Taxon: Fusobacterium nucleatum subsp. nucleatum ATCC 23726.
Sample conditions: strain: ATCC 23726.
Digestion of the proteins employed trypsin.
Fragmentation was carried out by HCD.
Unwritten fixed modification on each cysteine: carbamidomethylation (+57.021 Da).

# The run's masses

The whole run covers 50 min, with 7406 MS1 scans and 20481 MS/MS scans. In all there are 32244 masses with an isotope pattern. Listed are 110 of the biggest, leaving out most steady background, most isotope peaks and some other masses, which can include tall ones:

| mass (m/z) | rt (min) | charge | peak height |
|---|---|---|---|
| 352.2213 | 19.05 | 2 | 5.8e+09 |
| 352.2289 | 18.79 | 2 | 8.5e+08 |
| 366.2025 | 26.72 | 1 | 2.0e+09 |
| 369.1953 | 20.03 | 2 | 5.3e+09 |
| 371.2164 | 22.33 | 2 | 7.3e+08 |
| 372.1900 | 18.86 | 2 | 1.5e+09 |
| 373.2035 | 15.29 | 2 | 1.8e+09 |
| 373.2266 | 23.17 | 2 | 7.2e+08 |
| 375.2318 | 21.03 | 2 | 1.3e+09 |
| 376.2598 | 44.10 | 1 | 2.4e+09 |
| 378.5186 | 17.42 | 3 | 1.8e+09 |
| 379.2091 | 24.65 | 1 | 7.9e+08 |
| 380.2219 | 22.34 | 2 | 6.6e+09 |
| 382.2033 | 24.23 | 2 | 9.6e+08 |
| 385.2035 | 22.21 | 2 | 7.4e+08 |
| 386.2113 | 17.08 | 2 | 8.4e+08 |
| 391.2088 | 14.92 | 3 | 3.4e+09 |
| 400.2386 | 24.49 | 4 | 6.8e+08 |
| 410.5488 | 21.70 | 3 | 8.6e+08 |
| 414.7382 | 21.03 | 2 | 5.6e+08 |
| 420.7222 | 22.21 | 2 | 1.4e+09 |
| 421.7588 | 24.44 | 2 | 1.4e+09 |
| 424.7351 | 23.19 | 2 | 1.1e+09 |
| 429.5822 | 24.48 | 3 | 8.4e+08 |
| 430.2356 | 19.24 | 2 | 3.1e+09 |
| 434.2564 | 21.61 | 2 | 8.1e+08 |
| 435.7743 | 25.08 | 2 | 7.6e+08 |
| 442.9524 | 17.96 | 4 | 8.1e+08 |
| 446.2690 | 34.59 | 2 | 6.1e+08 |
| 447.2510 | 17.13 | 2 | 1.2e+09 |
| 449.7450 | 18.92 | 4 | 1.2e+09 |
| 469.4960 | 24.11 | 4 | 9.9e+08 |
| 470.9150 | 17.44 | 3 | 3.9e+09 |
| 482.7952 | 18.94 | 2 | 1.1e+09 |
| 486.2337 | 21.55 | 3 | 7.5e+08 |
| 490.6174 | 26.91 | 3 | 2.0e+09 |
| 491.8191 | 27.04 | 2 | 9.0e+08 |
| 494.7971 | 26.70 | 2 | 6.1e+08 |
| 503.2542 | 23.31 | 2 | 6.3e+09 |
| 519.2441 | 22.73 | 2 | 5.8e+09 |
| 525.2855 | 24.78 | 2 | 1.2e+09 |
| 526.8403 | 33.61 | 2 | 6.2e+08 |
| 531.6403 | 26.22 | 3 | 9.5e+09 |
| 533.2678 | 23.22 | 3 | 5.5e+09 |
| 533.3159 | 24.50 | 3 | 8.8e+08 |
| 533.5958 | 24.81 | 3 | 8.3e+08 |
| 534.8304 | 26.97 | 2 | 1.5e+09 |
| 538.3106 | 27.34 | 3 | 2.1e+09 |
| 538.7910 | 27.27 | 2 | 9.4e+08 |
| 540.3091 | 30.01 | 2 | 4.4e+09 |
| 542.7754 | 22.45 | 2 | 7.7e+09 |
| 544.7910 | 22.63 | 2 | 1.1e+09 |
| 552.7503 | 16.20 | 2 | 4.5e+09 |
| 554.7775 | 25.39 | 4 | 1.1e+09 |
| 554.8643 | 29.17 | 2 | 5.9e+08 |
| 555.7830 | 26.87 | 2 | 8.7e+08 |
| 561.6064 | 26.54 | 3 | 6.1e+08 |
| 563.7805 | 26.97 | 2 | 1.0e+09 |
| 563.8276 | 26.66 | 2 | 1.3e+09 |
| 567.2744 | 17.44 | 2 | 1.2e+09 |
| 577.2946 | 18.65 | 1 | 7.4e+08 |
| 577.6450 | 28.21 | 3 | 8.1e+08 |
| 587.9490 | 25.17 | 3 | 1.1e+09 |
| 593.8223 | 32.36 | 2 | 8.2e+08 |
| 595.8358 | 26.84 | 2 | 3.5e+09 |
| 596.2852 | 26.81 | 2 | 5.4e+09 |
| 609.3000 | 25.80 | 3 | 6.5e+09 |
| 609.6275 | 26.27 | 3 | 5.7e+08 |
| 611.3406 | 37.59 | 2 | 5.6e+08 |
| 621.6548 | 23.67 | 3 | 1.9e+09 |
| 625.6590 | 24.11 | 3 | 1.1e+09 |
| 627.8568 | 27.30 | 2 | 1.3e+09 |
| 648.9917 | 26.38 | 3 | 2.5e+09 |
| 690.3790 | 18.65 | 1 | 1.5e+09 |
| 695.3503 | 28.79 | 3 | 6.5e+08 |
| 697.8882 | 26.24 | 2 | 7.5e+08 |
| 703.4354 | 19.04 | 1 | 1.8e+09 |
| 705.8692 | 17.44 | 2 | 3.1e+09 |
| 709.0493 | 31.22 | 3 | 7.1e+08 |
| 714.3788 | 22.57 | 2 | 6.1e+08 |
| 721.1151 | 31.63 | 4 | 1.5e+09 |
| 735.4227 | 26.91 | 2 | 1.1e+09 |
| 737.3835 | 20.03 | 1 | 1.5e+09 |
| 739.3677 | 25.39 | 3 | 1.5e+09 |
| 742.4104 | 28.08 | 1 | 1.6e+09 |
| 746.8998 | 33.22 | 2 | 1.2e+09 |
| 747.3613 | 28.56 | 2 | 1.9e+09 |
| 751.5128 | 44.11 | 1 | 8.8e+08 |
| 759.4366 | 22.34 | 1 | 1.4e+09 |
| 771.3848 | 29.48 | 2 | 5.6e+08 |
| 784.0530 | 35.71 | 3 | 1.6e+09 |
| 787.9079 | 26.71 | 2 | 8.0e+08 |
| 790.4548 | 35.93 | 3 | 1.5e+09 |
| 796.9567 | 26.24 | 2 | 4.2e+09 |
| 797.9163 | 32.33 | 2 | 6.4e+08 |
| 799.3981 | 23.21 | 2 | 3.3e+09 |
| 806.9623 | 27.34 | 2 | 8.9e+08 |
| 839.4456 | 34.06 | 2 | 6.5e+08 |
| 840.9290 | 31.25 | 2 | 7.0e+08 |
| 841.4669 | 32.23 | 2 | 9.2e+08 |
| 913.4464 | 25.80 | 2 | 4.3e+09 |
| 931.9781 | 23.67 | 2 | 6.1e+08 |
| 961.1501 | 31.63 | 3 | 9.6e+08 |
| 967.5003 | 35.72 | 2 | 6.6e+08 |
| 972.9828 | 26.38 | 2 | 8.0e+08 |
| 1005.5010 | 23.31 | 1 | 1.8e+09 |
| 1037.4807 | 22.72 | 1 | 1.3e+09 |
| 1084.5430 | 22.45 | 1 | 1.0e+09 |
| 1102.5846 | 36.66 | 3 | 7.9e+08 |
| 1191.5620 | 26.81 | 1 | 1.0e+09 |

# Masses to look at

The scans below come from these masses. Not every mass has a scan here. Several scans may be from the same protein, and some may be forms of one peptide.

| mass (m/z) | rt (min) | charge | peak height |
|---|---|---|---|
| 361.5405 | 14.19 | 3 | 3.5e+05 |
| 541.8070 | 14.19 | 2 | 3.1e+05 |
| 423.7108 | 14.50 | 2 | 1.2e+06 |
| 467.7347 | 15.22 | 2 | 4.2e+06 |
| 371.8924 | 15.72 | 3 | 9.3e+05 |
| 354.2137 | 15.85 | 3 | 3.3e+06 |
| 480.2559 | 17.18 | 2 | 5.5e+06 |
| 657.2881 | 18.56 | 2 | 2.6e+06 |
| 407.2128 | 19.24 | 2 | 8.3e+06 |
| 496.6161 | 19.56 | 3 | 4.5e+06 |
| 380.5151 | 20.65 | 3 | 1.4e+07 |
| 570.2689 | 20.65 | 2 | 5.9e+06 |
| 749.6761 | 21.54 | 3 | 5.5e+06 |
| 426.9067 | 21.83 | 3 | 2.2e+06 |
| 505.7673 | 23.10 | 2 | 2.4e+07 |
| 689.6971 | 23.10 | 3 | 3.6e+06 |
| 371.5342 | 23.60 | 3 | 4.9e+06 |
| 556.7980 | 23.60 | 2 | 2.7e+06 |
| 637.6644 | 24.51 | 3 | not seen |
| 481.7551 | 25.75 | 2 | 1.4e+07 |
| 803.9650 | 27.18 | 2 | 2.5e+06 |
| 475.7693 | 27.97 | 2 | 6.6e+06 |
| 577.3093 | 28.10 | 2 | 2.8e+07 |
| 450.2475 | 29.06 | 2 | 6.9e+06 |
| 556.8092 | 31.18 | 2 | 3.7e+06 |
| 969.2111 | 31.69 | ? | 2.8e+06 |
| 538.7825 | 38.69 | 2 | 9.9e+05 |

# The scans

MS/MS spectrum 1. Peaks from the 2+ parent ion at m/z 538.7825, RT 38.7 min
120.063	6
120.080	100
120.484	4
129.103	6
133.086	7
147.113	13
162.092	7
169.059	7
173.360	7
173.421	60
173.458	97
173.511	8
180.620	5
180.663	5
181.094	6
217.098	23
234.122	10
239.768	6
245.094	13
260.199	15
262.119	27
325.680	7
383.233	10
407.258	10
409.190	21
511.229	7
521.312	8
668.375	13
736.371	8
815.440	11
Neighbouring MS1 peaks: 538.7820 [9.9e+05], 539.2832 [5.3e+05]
Fragment annotation: y1+ at 147.113 | y2+ at 260.199 | y3+ at 407.258 | y4+ at 521.312 | y5+ at 668.375 | y6+ at 815.440 | b2+ at 262.119 | b3+ at 409.190 | y1-H2O+ at 129.103 | b2-NH3+ at 245.094 | a2+ at 234.122 | F immonium at 120.080
Best hit: FNFFNFLK
Probability correct: 99%
Competing matches: -
Source protein: Biotin synthase (bioB, Q8REU0)

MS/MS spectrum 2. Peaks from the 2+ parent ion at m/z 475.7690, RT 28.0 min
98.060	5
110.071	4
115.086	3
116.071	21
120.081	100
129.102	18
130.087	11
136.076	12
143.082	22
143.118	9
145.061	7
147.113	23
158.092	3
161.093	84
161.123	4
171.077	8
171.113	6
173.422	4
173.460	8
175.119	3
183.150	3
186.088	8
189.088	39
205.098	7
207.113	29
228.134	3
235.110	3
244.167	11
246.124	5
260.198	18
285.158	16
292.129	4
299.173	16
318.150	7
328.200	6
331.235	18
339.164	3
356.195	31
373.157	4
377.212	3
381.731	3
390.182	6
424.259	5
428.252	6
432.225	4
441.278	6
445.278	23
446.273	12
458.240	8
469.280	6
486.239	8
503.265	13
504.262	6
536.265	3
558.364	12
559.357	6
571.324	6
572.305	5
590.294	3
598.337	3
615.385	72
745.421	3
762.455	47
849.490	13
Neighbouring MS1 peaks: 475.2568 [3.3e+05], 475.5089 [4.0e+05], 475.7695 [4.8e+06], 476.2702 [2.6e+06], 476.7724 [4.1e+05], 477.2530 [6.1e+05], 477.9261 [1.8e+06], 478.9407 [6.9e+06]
Fragment annotation: y1+ at 147.113 | y2+ at 260.198 | y3+ at 331.235 | y4+ at 445.278 | y5+ at 558.364 | y6+ at 615.385 | y7+ at 762.455 | y7++ at 381.731 | y8+ at 849.490 | b2+ at 189.088 | y1-H2O+ at 129.102 | y1-NH3+ at 130.087 | y4-NH3+ at 428.252 | y7-NH3+ at 745.421 | b2-H2O+ at 171.077 | b3-H2O+ at 318.150 | a2+ at 161.093 | GI-CO internal at 143.118 | NA-CO internal at 158.092 | GI internal at 171.113 | NA internal at 186.088 | FG internal at 205.098 | SF-CO internal at 207.113 | IN internal at 228.134 | SF internal at 235.110 | GIN internal at 285.158 | SFG internal at 292.129 | INA internal at 299.173 | GINA internal at 356.195 | FGIN internal at 432.225 | F immonium at 120.081
Best hit: TSFGINALK
Probability correct: 99%
Competing matches: -
Source protein: L-rhamnonate dehydratase (HMPREF0397_0445, D5RB60)

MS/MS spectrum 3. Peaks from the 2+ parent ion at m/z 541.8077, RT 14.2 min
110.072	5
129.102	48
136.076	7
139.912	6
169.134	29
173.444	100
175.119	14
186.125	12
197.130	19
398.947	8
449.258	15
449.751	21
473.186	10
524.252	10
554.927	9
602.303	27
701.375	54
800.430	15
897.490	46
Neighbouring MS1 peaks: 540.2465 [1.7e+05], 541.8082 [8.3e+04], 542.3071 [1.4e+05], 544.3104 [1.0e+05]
Fragment annotation: y1+ at 175.119 | y5+ at 602.303 | y6+ at 701.375 | y7+ at 800.430 | y8+ at 897.490 | b2+ at 186.125
Best hit: GKPVVAQNNR
Probability correct: 95%
Competing matches: -
Source protein: DNA-directed RNA polymerase subunit beta' (rpoC, Q8RHI7)

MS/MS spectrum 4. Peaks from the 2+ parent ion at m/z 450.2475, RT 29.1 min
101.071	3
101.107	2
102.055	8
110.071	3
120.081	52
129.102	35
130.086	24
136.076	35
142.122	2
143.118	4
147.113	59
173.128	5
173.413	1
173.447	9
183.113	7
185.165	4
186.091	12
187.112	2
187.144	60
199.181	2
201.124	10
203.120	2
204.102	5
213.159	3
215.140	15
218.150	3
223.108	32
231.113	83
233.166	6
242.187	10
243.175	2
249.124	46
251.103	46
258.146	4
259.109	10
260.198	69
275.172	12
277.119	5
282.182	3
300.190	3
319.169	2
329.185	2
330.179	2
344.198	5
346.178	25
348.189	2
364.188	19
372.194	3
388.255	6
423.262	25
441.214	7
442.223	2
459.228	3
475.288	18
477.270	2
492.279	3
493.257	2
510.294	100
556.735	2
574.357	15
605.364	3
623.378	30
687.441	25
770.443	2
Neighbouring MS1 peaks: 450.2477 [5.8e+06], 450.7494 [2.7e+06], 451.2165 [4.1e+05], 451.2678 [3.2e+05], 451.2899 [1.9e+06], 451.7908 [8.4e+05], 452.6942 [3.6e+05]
Fragment annotation: y1+ at 147.113 | y2+ at 260.198 | y3+ at 423.262 | y4+ at 510.294 | y5+ at 623.378 | y6+ at 770.443 | b2+ at 277.119 | y1-H2O+ at 129.102 | y1-NH3+ at 130.086 | y2-H2O+ at 242.187 | y4-H2O+ at 492.279 | y5-H2O+ at 605.364 | b2-H2O+ at 259.109 | b3-H2O+ at 372.194 | b4-H2O+ at 459.228 | a1+ at 102.055 | a2+ at 249.124 | IS-CO internal at 173.128 | IS-H2O internal at 183.113 | IS internal at 201.124 | SY-CO internal at 223.108 | SY internal at 251.103 | ISY-H2O internal at 346.178 | ISY internal at 364.188 | ISYL internal at 477.270 | K immonium at 101.107 | F immonium at 120.081 | Y immonium at 136.076
Best hit: EFISYLK
Probability correct: 99%
Competing matches: -
Source protein: Biotin synthase (bioB, Q8REU0)

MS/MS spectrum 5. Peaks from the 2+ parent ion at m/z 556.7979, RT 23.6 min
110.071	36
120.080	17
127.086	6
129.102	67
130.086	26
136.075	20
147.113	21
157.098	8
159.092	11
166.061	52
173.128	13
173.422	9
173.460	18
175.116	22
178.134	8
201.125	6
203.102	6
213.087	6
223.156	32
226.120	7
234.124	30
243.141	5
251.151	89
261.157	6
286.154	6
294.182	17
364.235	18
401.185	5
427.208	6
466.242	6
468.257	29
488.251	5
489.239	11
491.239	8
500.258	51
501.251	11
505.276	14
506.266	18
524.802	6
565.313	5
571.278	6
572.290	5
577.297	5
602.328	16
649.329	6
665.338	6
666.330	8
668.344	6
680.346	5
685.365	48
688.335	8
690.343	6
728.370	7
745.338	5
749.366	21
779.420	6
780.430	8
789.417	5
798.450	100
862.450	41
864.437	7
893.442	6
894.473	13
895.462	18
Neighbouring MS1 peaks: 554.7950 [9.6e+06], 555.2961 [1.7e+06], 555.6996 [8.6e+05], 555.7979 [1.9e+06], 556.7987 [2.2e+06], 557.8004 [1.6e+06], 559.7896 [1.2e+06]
Fragment annotation: y1+ at 175.116 | y4+ at 489.239 | y5+ at 602.328 | y6+ at 749.366 | y7+ at 862.450 | y8++ at 500.258 | b2+ at 251.151 | b3+ at 364.235 | y6-CH4SO+ at 685.365 | y7-CH4SO+ at 798.450 | y8-CH4SO++ at 468.257 | a2+ at 223.156 | prec-CH4SO++ at 524.802 | H immonium at 110.071
Best hit: IHLM[Oxidation]LENAR
Probability correct: 99%
Competing matches: -
Source protein: 2-hydroxyglutaryl-CoA dehydratase (HMPREF0397_0892, D5RCF7)

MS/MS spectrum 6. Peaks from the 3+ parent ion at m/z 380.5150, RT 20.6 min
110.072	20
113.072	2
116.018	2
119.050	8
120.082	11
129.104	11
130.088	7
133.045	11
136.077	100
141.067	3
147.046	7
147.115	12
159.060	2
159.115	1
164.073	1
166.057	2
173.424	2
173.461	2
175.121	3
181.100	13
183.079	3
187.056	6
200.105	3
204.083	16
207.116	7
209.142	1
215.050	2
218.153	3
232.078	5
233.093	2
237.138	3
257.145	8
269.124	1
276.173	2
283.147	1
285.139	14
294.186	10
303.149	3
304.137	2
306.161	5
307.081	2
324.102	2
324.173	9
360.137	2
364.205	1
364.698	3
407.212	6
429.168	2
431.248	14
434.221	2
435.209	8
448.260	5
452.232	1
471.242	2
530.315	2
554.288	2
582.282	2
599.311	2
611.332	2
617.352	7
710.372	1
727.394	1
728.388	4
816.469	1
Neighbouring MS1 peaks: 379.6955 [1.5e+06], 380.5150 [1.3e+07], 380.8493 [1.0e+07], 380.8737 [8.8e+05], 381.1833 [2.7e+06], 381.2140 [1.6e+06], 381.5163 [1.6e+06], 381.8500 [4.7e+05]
Fragment annotation: y1+ at 147.115 | y2+ at 294.186 | y3+ at 431.248 | y4+ at 530.315 | y5+ at 617.352 | b2+ at 324.102 | y1-H2O+ at 129.104 | y1-NH3+ at 130.088 | y2-H2O+ at 276.173 | y4-NH3++ at 257.145 | y6-H2O+ at 727.394 | y6-NH3+ at 728.388 | y6-H2O++ at 364.205 | y6-NH3++ at 364.698 | AQ internal at 200.105 | CA-CO internal at 204.083 | VH-CO internal at 209.142 | CA internal at 232.078 | VH internal at 237.138 | HF internal at 285.139 | SVH-H2O internal at 306.161 | SVH internal at 324.173 | CAQ internal at 360.137 | QSVH internal at 452.232 | SVHF internal at 471.242 | H immonium at 110.072 | F immonium at 120.082 | C(cam) immonium at 133.045 | Y immonium at 136.077
Best hit: YCAQSVHFK
Probability correct: 99%
Competing matches: -
Source protein: Biotin synthase (bioB, Q8REU0)

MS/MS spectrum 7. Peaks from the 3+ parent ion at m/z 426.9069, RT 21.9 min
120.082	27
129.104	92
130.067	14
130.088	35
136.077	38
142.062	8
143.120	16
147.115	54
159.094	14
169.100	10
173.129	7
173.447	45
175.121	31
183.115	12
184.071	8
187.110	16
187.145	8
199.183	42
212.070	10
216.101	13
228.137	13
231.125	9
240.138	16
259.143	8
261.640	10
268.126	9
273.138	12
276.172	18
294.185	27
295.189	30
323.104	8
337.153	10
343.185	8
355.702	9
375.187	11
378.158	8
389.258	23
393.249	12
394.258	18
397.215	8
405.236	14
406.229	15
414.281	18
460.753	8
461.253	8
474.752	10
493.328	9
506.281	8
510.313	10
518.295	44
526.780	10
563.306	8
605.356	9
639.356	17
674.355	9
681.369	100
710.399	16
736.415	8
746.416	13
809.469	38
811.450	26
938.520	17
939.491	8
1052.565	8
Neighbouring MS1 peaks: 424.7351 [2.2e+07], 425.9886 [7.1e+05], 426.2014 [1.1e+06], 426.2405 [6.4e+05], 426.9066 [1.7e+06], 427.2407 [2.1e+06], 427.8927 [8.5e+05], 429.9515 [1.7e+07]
Fragment annotation: y1+ at 175.121 | y2+ at 276.172 | y3+ at 389.258 | y4+ at 518.295 | y5+ at 681.369 | y6+ at 809.469 | y6++ at 405.236 | y7+ at 938.520 | y8+ at 1052.565 | y8++ at 526.780 | y2-NH3+ at 259.143 | y7-H2O++ at 460.753 | a2+ at 199.183 | Y immonium at 136.077 | y7-H2O++ isotope at 461.253
Best hit: IINEKYEITR
Probability correct: 99%
Competing matches: -
Source protein: Biotin synthase (bioB, Q8REU0)

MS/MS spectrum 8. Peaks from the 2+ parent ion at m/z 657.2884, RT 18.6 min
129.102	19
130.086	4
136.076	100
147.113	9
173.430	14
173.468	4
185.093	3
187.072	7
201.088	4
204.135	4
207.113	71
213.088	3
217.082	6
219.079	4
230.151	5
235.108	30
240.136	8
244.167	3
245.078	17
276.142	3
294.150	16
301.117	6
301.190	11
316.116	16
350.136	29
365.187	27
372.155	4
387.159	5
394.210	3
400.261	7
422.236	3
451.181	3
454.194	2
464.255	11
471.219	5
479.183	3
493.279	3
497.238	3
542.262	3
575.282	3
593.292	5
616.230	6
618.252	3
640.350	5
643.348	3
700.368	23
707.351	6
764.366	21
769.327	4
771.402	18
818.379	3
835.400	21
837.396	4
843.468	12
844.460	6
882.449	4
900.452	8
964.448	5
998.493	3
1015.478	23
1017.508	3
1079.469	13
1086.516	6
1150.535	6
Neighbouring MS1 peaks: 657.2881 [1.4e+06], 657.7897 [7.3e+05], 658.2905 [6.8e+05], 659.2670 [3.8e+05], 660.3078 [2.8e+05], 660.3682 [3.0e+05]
Fragment annotation: y1+ at 147.113 | y2+ at 294.150 | y3+ at 365.187 | y4+ at 464.255 | y5+ at 593.292 | y6+ at 707.351 | y7+ at 764.366 | y8+ at 835.400 | y9+ at 964.448 | y10+ at 1079.469 | b2+ at 235.108 | b3+ at 350.136 | b4+ at 479.183 | y1-H2O+ at 129.102 | y1-NH3+ at 130.086 | y2-CH4SO+ at 230.151 | y3-CH4SO+ at 301.190 | y5-H2O+ at 575.282 | y6-CH4SO+ at 643.348 | y7-CH4SO+ at 700.368 | y8-CH4SO+ at 771.402 | y8-NH3+ at 818.379 | y9-CH4SO+ at 900.452 | y10-CH4SO+ at 1015.478 | y11-CH4SO+ at 1086.516 | a2+ at 207.113 | a4+ at 451.181 | AD internal at 187.072 | EA internal at 201.088 | DE-CO internal at 217.082 | AM[Oxidation] internal at 219.079 | DE internal at 245.078 | GNE internal at 301.117 | ADE internal at 316.116 | EAGN internal at 372.155 | Y immonium at 136.076
Best hit: YADEAGNEVAM[Oxidation]K
Probability correct: 99%
Competing matches: -
Source protein: C-type lysozyme inhibitor domain-containing protein (HMPREF0397_2051, D5RFR6)

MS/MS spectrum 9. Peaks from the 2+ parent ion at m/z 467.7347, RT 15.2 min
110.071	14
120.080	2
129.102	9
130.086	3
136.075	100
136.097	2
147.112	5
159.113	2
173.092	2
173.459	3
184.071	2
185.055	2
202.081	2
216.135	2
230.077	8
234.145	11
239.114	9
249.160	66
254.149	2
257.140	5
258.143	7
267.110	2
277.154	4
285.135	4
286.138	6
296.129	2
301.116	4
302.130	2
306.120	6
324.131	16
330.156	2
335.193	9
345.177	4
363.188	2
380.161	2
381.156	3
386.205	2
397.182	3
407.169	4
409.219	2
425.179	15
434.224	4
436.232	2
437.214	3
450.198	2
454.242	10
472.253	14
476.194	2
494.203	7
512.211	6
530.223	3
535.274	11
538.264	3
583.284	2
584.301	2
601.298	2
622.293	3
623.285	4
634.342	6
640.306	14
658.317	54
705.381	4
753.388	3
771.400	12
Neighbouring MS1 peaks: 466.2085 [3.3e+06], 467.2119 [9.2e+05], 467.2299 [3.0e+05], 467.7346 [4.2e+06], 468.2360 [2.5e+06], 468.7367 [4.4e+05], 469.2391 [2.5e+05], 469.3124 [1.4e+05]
Fragment annotation: y1+ at 147.112 | y2+ at 234.145 | y3+ at 335.193 | y4+ at 472.253 | y5+ at 601.298 | y6+ at 658.317 | y7+ at 771.400 | y7++ at 386.205 | b2+ at 277.154 | y1-H2O+ at 129.102 | y1-NH3+ at 130.086 | y2-H2O+ at 216.135 | y4-H2O+ at 454.242 | y5-H2O+ at 583.284 | y6-H2O+ at 640.306 | y7-H2O+ at 753.388 | a2+ at 249.160 | HT internal at 239.114 | EH internal at 267.110 | GEH-H2O internal at 306.120 | GEH internal at 324.131 | GEHT internal at 425.179 | IGEH internal at 437.214 | H immonium at 110.071 | Y immonium at 136.075
Best hit: YIGEHTSK
Probability correct: 99%
Competing matches: -
Source protein: Biotin synthase (bioB, Q8REU0)

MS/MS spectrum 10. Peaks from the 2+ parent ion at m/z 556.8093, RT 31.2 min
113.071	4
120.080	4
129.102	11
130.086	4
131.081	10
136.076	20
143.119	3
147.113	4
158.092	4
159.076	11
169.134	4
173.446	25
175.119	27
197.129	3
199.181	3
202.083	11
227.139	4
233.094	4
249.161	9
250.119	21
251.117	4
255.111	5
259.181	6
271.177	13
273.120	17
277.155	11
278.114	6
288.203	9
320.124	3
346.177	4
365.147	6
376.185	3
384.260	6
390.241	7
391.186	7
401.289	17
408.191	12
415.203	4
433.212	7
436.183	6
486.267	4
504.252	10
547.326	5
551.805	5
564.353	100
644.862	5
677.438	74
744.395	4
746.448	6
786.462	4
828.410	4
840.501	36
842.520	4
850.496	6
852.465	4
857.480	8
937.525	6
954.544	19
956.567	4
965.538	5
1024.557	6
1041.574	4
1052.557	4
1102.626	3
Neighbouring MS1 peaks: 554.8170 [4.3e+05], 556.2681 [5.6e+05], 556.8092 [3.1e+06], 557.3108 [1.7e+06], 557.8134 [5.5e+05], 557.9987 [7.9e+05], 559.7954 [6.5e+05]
Fragment annotation: y1+ at 175.119 | y2+ at 288.203 | y3+ at 401.289 | y4+ at 564.353 | y5+ at 677.438 | y6+ at 840.501 | y7+ at 954.544 | y8+ at 1041.574 | b2+ at 159.076 | b3+ at 273.120 | b4+ at 436.183 | y1-NH3+ at 158.092 | y2-NH3+ at 271.177 | y3-NH3+ at 384.260 | y4-NH3+ at 547.326 | y7-NH3+ at 937.525 | y8-NH3+ at 1024.557 | b3-H2O+ at 255.111 | a2+ at 131.081 | a4+ at 408.191 | SN internal at 202.083 | YI-CO internal at 249.161 | NY-CO internal at 250.119 | YI internal at 277.155 | NY internal at 278.114 | SNY internal at 365.147 | IYL internal at 390.241 | Y immonium at 136.076
Best hit: ASNYIYLLR
Probability correct: 99%
Competing matches: -
Source protein: 2-hydroxyglutaryl-CoA dehydratase (HMPREF0397_0892, D5RCF7)

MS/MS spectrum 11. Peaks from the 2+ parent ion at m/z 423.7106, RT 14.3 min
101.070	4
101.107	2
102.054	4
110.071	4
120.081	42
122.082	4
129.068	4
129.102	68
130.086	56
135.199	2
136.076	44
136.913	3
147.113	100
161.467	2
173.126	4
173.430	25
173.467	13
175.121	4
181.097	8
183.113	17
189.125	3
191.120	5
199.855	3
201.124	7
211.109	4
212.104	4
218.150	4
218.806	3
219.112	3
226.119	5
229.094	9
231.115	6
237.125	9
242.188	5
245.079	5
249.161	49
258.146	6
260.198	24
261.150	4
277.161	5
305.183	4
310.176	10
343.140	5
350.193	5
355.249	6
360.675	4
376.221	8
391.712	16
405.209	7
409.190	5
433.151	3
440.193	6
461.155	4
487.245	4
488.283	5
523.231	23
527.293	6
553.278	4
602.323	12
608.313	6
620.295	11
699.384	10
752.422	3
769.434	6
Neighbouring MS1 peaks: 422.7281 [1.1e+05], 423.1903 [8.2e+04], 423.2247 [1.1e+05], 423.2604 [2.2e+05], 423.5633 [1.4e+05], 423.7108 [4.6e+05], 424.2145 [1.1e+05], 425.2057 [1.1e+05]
Fragment annotation: y1+ at 147.113 | y2+ at 260.198 | y4+ at 488.283 | y5+ at 602.323 | y6+ at 699.384 | y6++ at 350.193 | y1-H2O+ at 129.102 | y1-NH3+ at 130.086 | y2-H2O+ at 242.188 | b2-CH4SO+ at 181.097 | prec-CH4SO++ at 391.712 | PNNNI internal at 553.278 | K immonium at 101.107
Best hit: M[Oxidation]PNNNIK
Probability correct: 98%
Competing matches: -
Source protein: Lon protease (lon, Q8RHK0)

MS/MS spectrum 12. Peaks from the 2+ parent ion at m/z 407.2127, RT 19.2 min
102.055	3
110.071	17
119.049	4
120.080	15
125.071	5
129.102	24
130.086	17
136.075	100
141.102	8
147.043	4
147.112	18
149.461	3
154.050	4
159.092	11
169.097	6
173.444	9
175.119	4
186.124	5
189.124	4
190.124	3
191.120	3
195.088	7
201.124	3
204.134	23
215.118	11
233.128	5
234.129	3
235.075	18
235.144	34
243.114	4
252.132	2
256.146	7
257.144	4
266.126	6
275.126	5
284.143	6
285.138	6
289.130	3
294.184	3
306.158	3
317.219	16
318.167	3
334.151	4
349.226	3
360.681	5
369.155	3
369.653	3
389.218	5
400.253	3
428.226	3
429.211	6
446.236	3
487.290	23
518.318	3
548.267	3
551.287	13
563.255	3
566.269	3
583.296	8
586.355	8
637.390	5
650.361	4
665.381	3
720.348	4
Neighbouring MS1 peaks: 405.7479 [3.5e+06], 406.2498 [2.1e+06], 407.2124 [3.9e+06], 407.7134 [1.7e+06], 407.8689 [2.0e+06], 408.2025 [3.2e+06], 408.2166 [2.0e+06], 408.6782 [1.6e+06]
Fragment annotation: y1+ at 147.112 | y2+ at 204.134 | y3+ at 317.219 | y5+ at 551.287 | y6+ at 650.361 | y1-H2O+ at 129.102 | y1-NH3+ at 130.086 | y2-H2O+ at 186.124 | y4-CH4SO+ at 400.253 | y5-CH4SO+ at 487.290 | y6-CH4SO+ at 586.355 | a2+ at 235.144 | SM[Oxidation] internal at 235.075 | Y immonium at 136.075
Best hit: YVSM[Oxidation]IGK
Probability correct: 99%
Competing matches: -
Source protein: Lon protease (lon, Q8RHK0)

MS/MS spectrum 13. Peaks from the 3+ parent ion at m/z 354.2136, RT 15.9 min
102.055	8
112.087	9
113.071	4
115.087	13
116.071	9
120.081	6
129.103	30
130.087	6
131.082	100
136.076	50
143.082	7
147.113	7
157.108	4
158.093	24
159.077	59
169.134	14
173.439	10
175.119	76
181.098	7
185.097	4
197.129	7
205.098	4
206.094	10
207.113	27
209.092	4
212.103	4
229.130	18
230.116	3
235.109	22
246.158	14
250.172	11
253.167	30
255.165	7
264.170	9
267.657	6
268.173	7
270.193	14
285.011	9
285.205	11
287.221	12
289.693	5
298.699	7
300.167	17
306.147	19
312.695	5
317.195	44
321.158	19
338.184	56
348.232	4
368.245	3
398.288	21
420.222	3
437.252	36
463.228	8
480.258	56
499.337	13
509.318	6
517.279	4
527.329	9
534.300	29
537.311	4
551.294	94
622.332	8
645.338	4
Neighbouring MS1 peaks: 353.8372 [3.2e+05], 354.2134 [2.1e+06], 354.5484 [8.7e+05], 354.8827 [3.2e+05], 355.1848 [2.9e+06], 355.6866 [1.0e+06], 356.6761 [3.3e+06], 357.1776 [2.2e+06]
Fragment annotation: y1+ at 175.119 | y2+ at 338.184 | y3+ at 437.252 | y4+ at 534.300 | y4++ at 267.657 | b2+ at 270.193 | b3+ at 398.288 | b4+ at 527.329 | b4++ at 264.170 | b5++ at 312.695 | y1-H2O+ at 157.108 | y1-NH3+ at 158.093 | y2-NH3+ at 321.158 | y3-NH3+ at 420.222 | y4-NH3+ at 517.279 | y5-H2O+ at 645.338 | b2-NH3+ at 253.167 | b4-H2O+ at 509.318 | b4-H2O++ at 255.165 | a4+ at 499.337 | E immonium at 102.055 | R-NH3 immonium at 112.087 | Y immonium at 136.076
Best hit: LRKEPVYR
Probability correct: 99%
Competing matches: -
Source protein: L-rhamnonate dehydratase (HMPREF0397_0445, D5RB60)

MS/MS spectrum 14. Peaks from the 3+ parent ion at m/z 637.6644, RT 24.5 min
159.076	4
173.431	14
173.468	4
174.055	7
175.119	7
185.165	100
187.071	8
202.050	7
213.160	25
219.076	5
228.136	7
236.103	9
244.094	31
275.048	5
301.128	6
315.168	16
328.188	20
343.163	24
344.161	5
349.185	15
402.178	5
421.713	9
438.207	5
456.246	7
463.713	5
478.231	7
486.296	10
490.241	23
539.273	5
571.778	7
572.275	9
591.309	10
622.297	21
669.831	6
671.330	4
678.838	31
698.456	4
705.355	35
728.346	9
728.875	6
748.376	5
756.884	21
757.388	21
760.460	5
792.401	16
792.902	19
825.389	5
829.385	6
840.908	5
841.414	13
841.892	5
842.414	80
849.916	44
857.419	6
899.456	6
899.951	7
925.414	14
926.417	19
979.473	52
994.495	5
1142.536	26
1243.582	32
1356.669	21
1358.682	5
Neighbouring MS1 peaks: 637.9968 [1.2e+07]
Fragment annotation: y1+ at 175.119 | y3+ at 349.185 | y4+ at 478.231 | y5+ at 591.309 | y6+ at 705.355 | y7+ at 842.414 | y7++ at 421.713 | y8+ at 979.473 | y8++ at 490.241 | y9+ at 1142.536 | y9++ at 571.778 | y10+ at 1243.582 | y10++ at 622.297 | y11+ at 1356.669 | y11++ at 678.838 | y13++ at 756.884 | y14++ at 792.401 | y15++ at 849.916 | y16++ at 899.456 | b2+ at 213.160 | b3+ at 328.188 | b5+ at 456.246 | y7-NH3+ at 825.389 | y11-H2O++ at 669.831 | y13-NH3++ at 748.376 | y15-H2O++ at 840.908 | a2+ at 185.165 | DA-CO internal at 159.076 | DA internal at 187.071 | NL internal at 228.136 | DAG internal at 244.094 | YH internal at 301.128 | VDAG internal at 343.163 | TYH internal at 402.178 | y9++ isotope at 572.275 | y13++ isotope at 757.388 | y14++ isotope at 792.902 | y16++ isotope at 899.951
Best hit: LVDAGVLTYHHNLESSR
Probability correct: 99%
Competing matches: -
Source protein: Biotin synthase (bioB, Q8REU0)

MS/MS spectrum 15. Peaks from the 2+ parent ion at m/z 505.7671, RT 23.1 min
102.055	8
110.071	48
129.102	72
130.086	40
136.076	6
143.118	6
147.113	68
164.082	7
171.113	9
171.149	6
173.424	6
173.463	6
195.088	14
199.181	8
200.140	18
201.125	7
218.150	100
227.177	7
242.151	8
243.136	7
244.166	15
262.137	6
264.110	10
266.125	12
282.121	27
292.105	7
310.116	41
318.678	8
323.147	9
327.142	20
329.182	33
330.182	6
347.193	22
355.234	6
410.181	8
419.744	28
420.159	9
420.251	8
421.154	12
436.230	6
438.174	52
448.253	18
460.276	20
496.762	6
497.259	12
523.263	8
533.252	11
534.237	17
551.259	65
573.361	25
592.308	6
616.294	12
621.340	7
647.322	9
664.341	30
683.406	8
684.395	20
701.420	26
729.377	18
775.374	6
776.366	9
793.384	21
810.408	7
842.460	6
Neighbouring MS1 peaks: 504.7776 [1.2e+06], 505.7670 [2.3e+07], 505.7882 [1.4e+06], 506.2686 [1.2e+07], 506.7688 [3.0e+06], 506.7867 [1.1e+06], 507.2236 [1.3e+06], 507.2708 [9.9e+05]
Fragment annotation: none made
Best hit: no peptide assigned

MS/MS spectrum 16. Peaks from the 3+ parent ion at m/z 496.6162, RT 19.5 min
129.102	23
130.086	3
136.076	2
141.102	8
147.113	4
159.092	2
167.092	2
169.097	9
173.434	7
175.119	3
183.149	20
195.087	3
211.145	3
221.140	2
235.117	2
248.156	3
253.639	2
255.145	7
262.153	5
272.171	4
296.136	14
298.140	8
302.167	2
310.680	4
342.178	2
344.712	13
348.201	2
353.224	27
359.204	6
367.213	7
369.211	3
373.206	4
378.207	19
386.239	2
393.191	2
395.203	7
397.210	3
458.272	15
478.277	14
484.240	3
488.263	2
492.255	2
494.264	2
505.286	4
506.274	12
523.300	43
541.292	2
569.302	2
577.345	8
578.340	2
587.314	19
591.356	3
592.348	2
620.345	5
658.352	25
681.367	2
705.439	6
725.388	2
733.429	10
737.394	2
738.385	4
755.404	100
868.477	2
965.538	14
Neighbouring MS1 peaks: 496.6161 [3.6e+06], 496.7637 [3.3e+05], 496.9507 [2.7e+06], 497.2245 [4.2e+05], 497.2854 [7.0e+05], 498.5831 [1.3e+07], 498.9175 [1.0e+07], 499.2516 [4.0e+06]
Fragment annotation: y1+ at 175.119 | y2+ at 272.171 | y3+ at 359.204 | y4+ at 458.272 | y5+ at 587.314 | y6+ at 658.352 | y7+ at 755.404 | y7++ at 378.207 | y9+ at 965.538 | b4+ at 386.239 | b5+ at 523.300 | b5++ at 262.153 | b6+ at 620.345 | b6++ at 310.680 | b7+ at 733.429 | y2-NH3+ at 255.145 | y3-NH3+ at 342.178 | y5-H2O+ at 569.302 | y7-H2O+ at 737.394 | y7-NH3+ at 738.385 | b2-NH3+ at 211.145 | b4-NH3+ at 369.211 | b5-H2O+ at 505.286 | b5-NH3+ at 506.274 | b5-NH3++ at 253.639 | b6-NH3++ at 302.167 | a7+ at 705.439 | PA-CO internal at 141.102 | GH-CO internal at 167.092 | PA internal at 169.097 | GH internal at 195.087 | HP internal at 235.117 | TGH internal at 296.136 | PAE internal at 298.140 | HPI internal at 348.201 | TGHP internal at 393.191 | VTGH internal at 395.203 | PAEV internal at 397.210 | PAEVS internal at 484.240
Best hit: KVTGHPIPAEVSPR
Probability correct: 99%
Competing matches: -
Source protein: UDP-glucose 4-epimerase (galE, D5RCY1)

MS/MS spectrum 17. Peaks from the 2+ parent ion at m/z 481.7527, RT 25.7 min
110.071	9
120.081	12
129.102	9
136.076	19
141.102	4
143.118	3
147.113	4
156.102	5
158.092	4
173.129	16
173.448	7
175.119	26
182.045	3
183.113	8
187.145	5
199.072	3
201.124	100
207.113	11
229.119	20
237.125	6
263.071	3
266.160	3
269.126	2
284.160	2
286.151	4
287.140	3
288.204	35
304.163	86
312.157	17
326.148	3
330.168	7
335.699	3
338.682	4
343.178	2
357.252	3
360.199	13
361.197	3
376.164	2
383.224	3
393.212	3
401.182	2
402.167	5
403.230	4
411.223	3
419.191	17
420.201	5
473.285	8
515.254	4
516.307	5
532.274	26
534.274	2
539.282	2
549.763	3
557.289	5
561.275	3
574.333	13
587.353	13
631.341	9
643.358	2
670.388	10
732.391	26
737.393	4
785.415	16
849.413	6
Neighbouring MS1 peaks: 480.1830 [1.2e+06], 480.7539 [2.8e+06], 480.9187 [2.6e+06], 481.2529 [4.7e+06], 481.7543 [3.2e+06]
Fragment annotation: y1+ at 175.119 | y2+ at 288.204 | y3+ at 403.230 | y5+ at 587.353 | y7+ at 849.413 | b2+ at 229.119 | y1-NH3+ at 158.092 | y6-CH4SO+ at 670.388 | y7-CH4SO+ at 785.415 | b3-CH4SO+ at 312.157 | a2+ at 201.124
Best hit: IDM[Oxidation]ALDLR
Probability correct: 95%
Competing matches: -
Source protein: Biotin synthase (bioB, Q8REU0)

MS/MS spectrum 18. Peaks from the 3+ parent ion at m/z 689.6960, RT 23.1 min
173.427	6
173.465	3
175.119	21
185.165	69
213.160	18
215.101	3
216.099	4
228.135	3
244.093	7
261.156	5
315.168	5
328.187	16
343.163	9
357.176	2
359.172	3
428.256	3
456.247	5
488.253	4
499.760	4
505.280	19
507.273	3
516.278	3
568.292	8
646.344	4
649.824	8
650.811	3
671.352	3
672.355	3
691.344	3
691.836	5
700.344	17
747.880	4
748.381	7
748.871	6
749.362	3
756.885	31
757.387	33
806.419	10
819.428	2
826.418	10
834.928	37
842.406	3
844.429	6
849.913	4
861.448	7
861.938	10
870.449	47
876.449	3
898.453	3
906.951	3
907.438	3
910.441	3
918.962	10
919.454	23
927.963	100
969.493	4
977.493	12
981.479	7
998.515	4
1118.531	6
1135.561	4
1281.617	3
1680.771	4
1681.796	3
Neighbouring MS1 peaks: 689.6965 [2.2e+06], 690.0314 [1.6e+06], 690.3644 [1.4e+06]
Compared with scan 14, this peptide measures about 156.09 Da heavier. Recurring here: that scan's b2+, b3+, b5+ and y1+. Moved by the same mass, divided by the ion's charge: that scan's y3+ to 505.280 (y4+ here), y6+ to 861.448 (y7+ here), y7+ to 998.515 (y8+ here), y7++ to 499.760 (y8++ here), y8+ to 1135.561 (y9+ here).
Fragment annotation: y1+ at 175.119 | y4+ at 505.280 | y7+ at 861.448 | y8+ at 998.515 | y8++ at 499.760 | y9+ at 1135.561 | y9++ at 568.292 | y10++ at 649.824 | y11++ at 700.344 | y12++ at 756.885 | y13++ at 806.419 | y14++ at 834.928 | y15++ at 870.449 | y16++ at 927.963 | y17++ at 977.493 | b2+ at 213.160 | b3+ at 328.187 | b5+ at 456.247 | y4-NH3+ at 488.253 | y7-NH3+ at 844.429 | y8-NH3+ at 981.479 | y9-NH3+ at 1118.531 | y10-NH3+ at 1281.617 | y11-H2O++ at 691.344 | y11-NH3++ at 691.836 | y12-H2O++ at 747.880 | y12-NH3++ at 748.381 | y14-NH3++ at 826.418 | y15-NH3++ at 861.938 | y16-H2O++ at 918.962 | y16-NH3++ at 919.454 | a2+ at 185.165 | VD internal at 215.101 | NL internal at 228.135 | DAG internal at 244.093 | VDAG internal at 343.163 | NLE internal at 357.176 | y12++ isotope at 757.387
Best hit: LVDAGVLTYHHNLESSRR
Probability correct: 99%
Competing matches: -
Source protein: Biotin synthase (bioB, Q8REU0)

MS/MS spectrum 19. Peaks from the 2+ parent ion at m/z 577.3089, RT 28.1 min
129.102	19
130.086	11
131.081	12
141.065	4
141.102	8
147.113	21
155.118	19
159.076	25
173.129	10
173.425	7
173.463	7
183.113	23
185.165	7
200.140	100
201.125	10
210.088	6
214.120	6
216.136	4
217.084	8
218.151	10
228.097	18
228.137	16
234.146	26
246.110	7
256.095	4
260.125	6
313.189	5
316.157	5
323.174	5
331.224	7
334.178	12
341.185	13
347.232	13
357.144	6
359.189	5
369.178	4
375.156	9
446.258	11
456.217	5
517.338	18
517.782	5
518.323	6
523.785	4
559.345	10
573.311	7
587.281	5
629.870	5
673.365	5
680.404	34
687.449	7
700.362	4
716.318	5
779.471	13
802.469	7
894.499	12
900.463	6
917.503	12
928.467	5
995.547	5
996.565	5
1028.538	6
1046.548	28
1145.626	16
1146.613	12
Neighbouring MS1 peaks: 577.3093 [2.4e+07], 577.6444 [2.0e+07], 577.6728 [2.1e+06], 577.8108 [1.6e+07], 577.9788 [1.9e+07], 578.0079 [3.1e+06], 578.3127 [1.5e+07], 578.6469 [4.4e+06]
Fragment annotation: y1+ at 147.113 | y2+ at 234.146 | y3+ at 347.232 | y5+ at 517.338 | y6+ at 680.404 | y7+ at 779.471 | y8+ at 894.499 | y9+ at 995.547 | b2+ at 159.076 | b3+ at 260.125 | b4+ at 375.156 | y1-H2O+ at 129.102 | y1-NH3+ at 130.086 | y2-H2O+ at 216.136 | y10-H2O++ at 517.782 | b2-H2O+ at 141.065 | b4-H2O+ at 357.144 | b5-H2O+ at 456.217 | a2+ at 131.081 | YGL internal at 334.178
Best hit: TGTDVYGLISK
Probability correct: 99%
Competing matches: -
Source protein: Biotin synthase (bioB, Q8REU0)
Another precursor seems to contribute: NIGTSLVEDDKLDLAK/3 at m/z 577.64, with y2+ at 218.151 | b2+ at 228.137 | y5+ at 559.345 | y6+ at 687.449 | y7+ at 802.469 | y8+ at 917.503 | y9+ at 1046.548

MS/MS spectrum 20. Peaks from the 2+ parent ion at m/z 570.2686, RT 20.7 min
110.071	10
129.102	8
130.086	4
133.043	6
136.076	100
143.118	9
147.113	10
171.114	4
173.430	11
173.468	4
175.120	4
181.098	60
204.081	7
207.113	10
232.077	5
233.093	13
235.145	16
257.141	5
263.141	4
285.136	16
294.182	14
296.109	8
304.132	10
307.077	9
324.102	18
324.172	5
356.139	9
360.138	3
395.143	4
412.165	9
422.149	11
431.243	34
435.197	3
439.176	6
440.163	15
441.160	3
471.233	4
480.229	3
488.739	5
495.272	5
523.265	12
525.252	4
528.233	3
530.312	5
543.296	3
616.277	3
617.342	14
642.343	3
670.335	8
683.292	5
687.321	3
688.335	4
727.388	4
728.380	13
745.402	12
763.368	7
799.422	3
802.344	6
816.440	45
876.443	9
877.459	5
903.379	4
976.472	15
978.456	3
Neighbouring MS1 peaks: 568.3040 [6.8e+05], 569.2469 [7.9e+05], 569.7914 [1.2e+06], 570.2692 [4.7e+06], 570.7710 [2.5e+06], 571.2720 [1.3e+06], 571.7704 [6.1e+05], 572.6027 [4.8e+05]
The same neutral mass as scan 6, at another charge and at about the same time. Recurring here: scan 6's b2+, y1+, y2+, y3+, y4+ and y5+.
Fragment annotation: y1+ at 147.113 | y2+ at 294.182 | y3+ at 431.243 | y4+ at 530.312 | y5+ at 617.342 | y6+ at 745.402 | y7+ at 816.440 | y8+ at 976.472 | y8++ at 488.739 | b2+ at 324.102 | b3+ at 395.143 | y1-H2O+ at 129.102 | y1-NH3+ at 130.086 | y6-H2O+ at 727.388 | y6-NH3+ at 728.380 | y8-NH3++ at 480.229 | a2+ at 296.109 | CA-CO internal at 204.081 | CA internal at 232.077 | HF-CO internal at 257.141 | HF internal at 285.136 | CAQ internal at 360.138 | H immonium at 110.071 | C(cam) immonium at 133.043 | Y immonium at 136.076
Best hit: YCAQSVHFK
Probability correct: 99%
Competing matches: -
Source protein: Biotin synthase (bioB, Q8REU0)

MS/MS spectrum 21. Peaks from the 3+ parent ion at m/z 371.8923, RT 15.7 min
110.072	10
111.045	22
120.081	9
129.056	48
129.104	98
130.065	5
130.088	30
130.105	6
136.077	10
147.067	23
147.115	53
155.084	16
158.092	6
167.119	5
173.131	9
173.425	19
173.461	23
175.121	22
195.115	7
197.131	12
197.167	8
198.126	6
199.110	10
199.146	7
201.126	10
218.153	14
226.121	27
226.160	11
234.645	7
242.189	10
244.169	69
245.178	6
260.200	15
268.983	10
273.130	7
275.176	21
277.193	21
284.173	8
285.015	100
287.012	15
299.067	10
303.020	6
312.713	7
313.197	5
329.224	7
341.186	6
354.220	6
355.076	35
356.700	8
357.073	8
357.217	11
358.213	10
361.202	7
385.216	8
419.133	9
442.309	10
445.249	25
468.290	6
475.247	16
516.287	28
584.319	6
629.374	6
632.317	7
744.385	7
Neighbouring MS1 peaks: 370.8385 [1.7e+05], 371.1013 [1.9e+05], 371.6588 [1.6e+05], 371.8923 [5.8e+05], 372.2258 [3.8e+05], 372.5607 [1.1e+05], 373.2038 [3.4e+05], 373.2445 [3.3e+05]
Fragment annotation: y1+ at 147.115 | y2+ at 244.169 | y3+ at 358.213 | y4+ at 445.249 | y5+ at 516.287 | y6+ at 629.374 | b2+ at 242.189 | y1-H2O+ at 129.104 | y1-NH3+ at 130.088 | y2-H2O+ at 226.160 | y3-NH3+ at 341.186 | b4-NH3+ at 468.290 | b4-NH3++ at 234.645 | IKD internal at 357.217
Best hit: KIKDIASNPK
Probability correct: 99%
Competing matches: -
Source protein: ParB/Sulfiredoxin domain-containing protein (HMPREF0397_1791, D5RF06)

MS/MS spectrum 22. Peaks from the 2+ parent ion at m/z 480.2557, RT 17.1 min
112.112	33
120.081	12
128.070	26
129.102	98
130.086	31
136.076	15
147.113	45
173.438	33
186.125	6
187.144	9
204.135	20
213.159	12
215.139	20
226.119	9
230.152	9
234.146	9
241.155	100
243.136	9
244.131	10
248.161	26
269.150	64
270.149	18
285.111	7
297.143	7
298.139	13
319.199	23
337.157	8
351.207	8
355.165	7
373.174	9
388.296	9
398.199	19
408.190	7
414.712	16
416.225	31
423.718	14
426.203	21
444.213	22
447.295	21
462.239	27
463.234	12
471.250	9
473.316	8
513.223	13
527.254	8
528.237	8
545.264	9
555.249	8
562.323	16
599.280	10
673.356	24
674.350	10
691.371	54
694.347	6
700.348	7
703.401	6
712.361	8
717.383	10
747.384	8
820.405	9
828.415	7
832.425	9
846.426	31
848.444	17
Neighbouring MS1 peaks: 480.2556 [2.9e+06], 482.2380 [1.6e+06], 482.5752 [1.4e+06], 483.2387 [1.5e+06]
Fragment annotation: y1+ at 147.113 | y2+ at 248.161 | b3+ at 373.174 | b6+ at 712.361 | y1-H2O+ at 129.102 | y1-NH3+ at 130.086 | b3-H2O+ at 355.165 | b6-H2O+ at 694.347 | b7-H2O++ at 398.199 | a2+ at 230.152 | prec-H2O++ at 471.250
Best hit: KEDLPETK
Probability correct: 35%
Competing matches: IEDIVNEK 25%; anything else 40%
More than one sequence is compatible with the scan.
Source protein: D-glycero-beta-D-manno-heptose 1-phosphate adenylyltransferase (rfaE2, A0A3P1VU69), if the peptide is right

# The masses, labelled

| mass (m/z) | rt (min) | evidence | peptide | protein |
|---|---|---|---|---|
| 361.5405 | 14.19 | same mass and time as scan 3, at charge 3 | GKPVVAQNNR | rpoC |
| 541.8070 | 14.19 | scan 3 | GKPVVAQNNR | rpoC |
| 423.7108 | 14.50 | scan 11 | M[Oxidation]PNNNIK | lon |
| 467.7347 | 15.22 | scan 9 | YIGEHTSK | bioB |
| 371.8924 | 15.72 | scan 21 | KIKDIASNPK | ParB/Sulfiredoxin domain-containing protein (D5RF06) |
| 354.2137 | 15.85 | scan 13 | LRKEPVYR | L-rhamnonate dehydratase (D5RB60) |
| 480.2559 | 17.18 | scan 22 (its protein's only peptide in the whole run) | KEDLPETK (only a guess) | rfaE2, if the peptide is right (rests on one peptide) |
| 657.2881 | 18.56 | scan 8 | YADEAGNEVAM[Oxidation]K | C-type lysozyme inhibitor domain-containing protein (D5RFR6) |
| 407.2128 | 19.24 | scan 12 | YVSM[Oxidation]IGK | lon |
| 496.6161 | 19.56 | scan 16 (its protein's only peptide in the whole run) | KVTGHPIPAEVSPR | galE (rests on one peptide) |
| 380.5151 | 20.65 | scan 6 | YCAQSVHFK | bioB |
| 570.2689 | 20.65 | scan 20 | YCAQSVHFK | bioB |
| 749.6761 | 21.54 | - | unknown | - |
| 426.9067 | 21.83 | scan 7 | IINEKYEITR | bioB |
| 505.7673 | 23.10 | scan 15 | unknown | - |
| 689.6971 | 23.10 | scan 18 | LVDAGVLTYHHNLESSRR | bioB |
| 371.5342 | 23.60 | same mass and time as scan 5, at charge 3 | IHLM[Oxidation]LENAR | 2-hydroxyglutaryl-CoA dehydratase (D5RCF7) |
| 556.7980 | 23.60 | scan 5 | IHLM[Oxidation]LENAR | 2-hydroxyglutaryl-CoA dehydratase (D5RCF7) |
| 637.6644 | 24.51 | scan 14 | LVDAGVLTYHHNLESSR | bioB |
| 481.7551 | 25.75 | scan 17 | IDM[Oxidation]ALDLR | bioB |
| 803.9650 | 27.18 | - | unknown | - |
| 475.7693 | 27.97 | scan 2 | TSFGINALK | L-rhamnonate dehydratase (D5RB60) |
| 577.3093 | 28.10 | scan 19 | TGTDVYGLISK | bioB |
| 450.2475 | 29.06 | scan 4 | EFISYLK | bioB |
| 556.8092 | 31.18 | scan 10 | ASNYIYLLR | 2-hydroxyglutaryl-CoA dehydratase (D5RCF7) |
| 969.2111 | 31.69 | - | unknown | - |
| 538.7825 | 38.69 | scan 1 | FNFFNFLK | bioB |

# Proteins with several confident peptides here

- Scans 1, 4, 6, 7, 9, 14, 17, 18, 19 and 20: 9 peptides of Biotin synthase (bioB, Q8REU0). These scans cover residues 13-20, 34-40, 43-52, 107-126, 169-176, 194-211 and 255-262 of its 360 residues.
- Scans 2 and 13: 2 peptides of L-rhamnonate dehydratase (HMPREF0397_0445, D5RB60). These scans cover residues 51-59 and 141-148 of its 396 residues.
- Scans 5 and 10: 2 peptides of 2-hydroxyglutaryl-CoA dehydratase (HMPREF0397_0892, D5RCF7). These scans cover residues 91-99 and 390-398 of its 407 residues.
- Scans 11 and 12: 2 peptides of Lon protease (lon, Q8RHK0). These scans cover residues 77-83 and 135-141 of its 768 residues.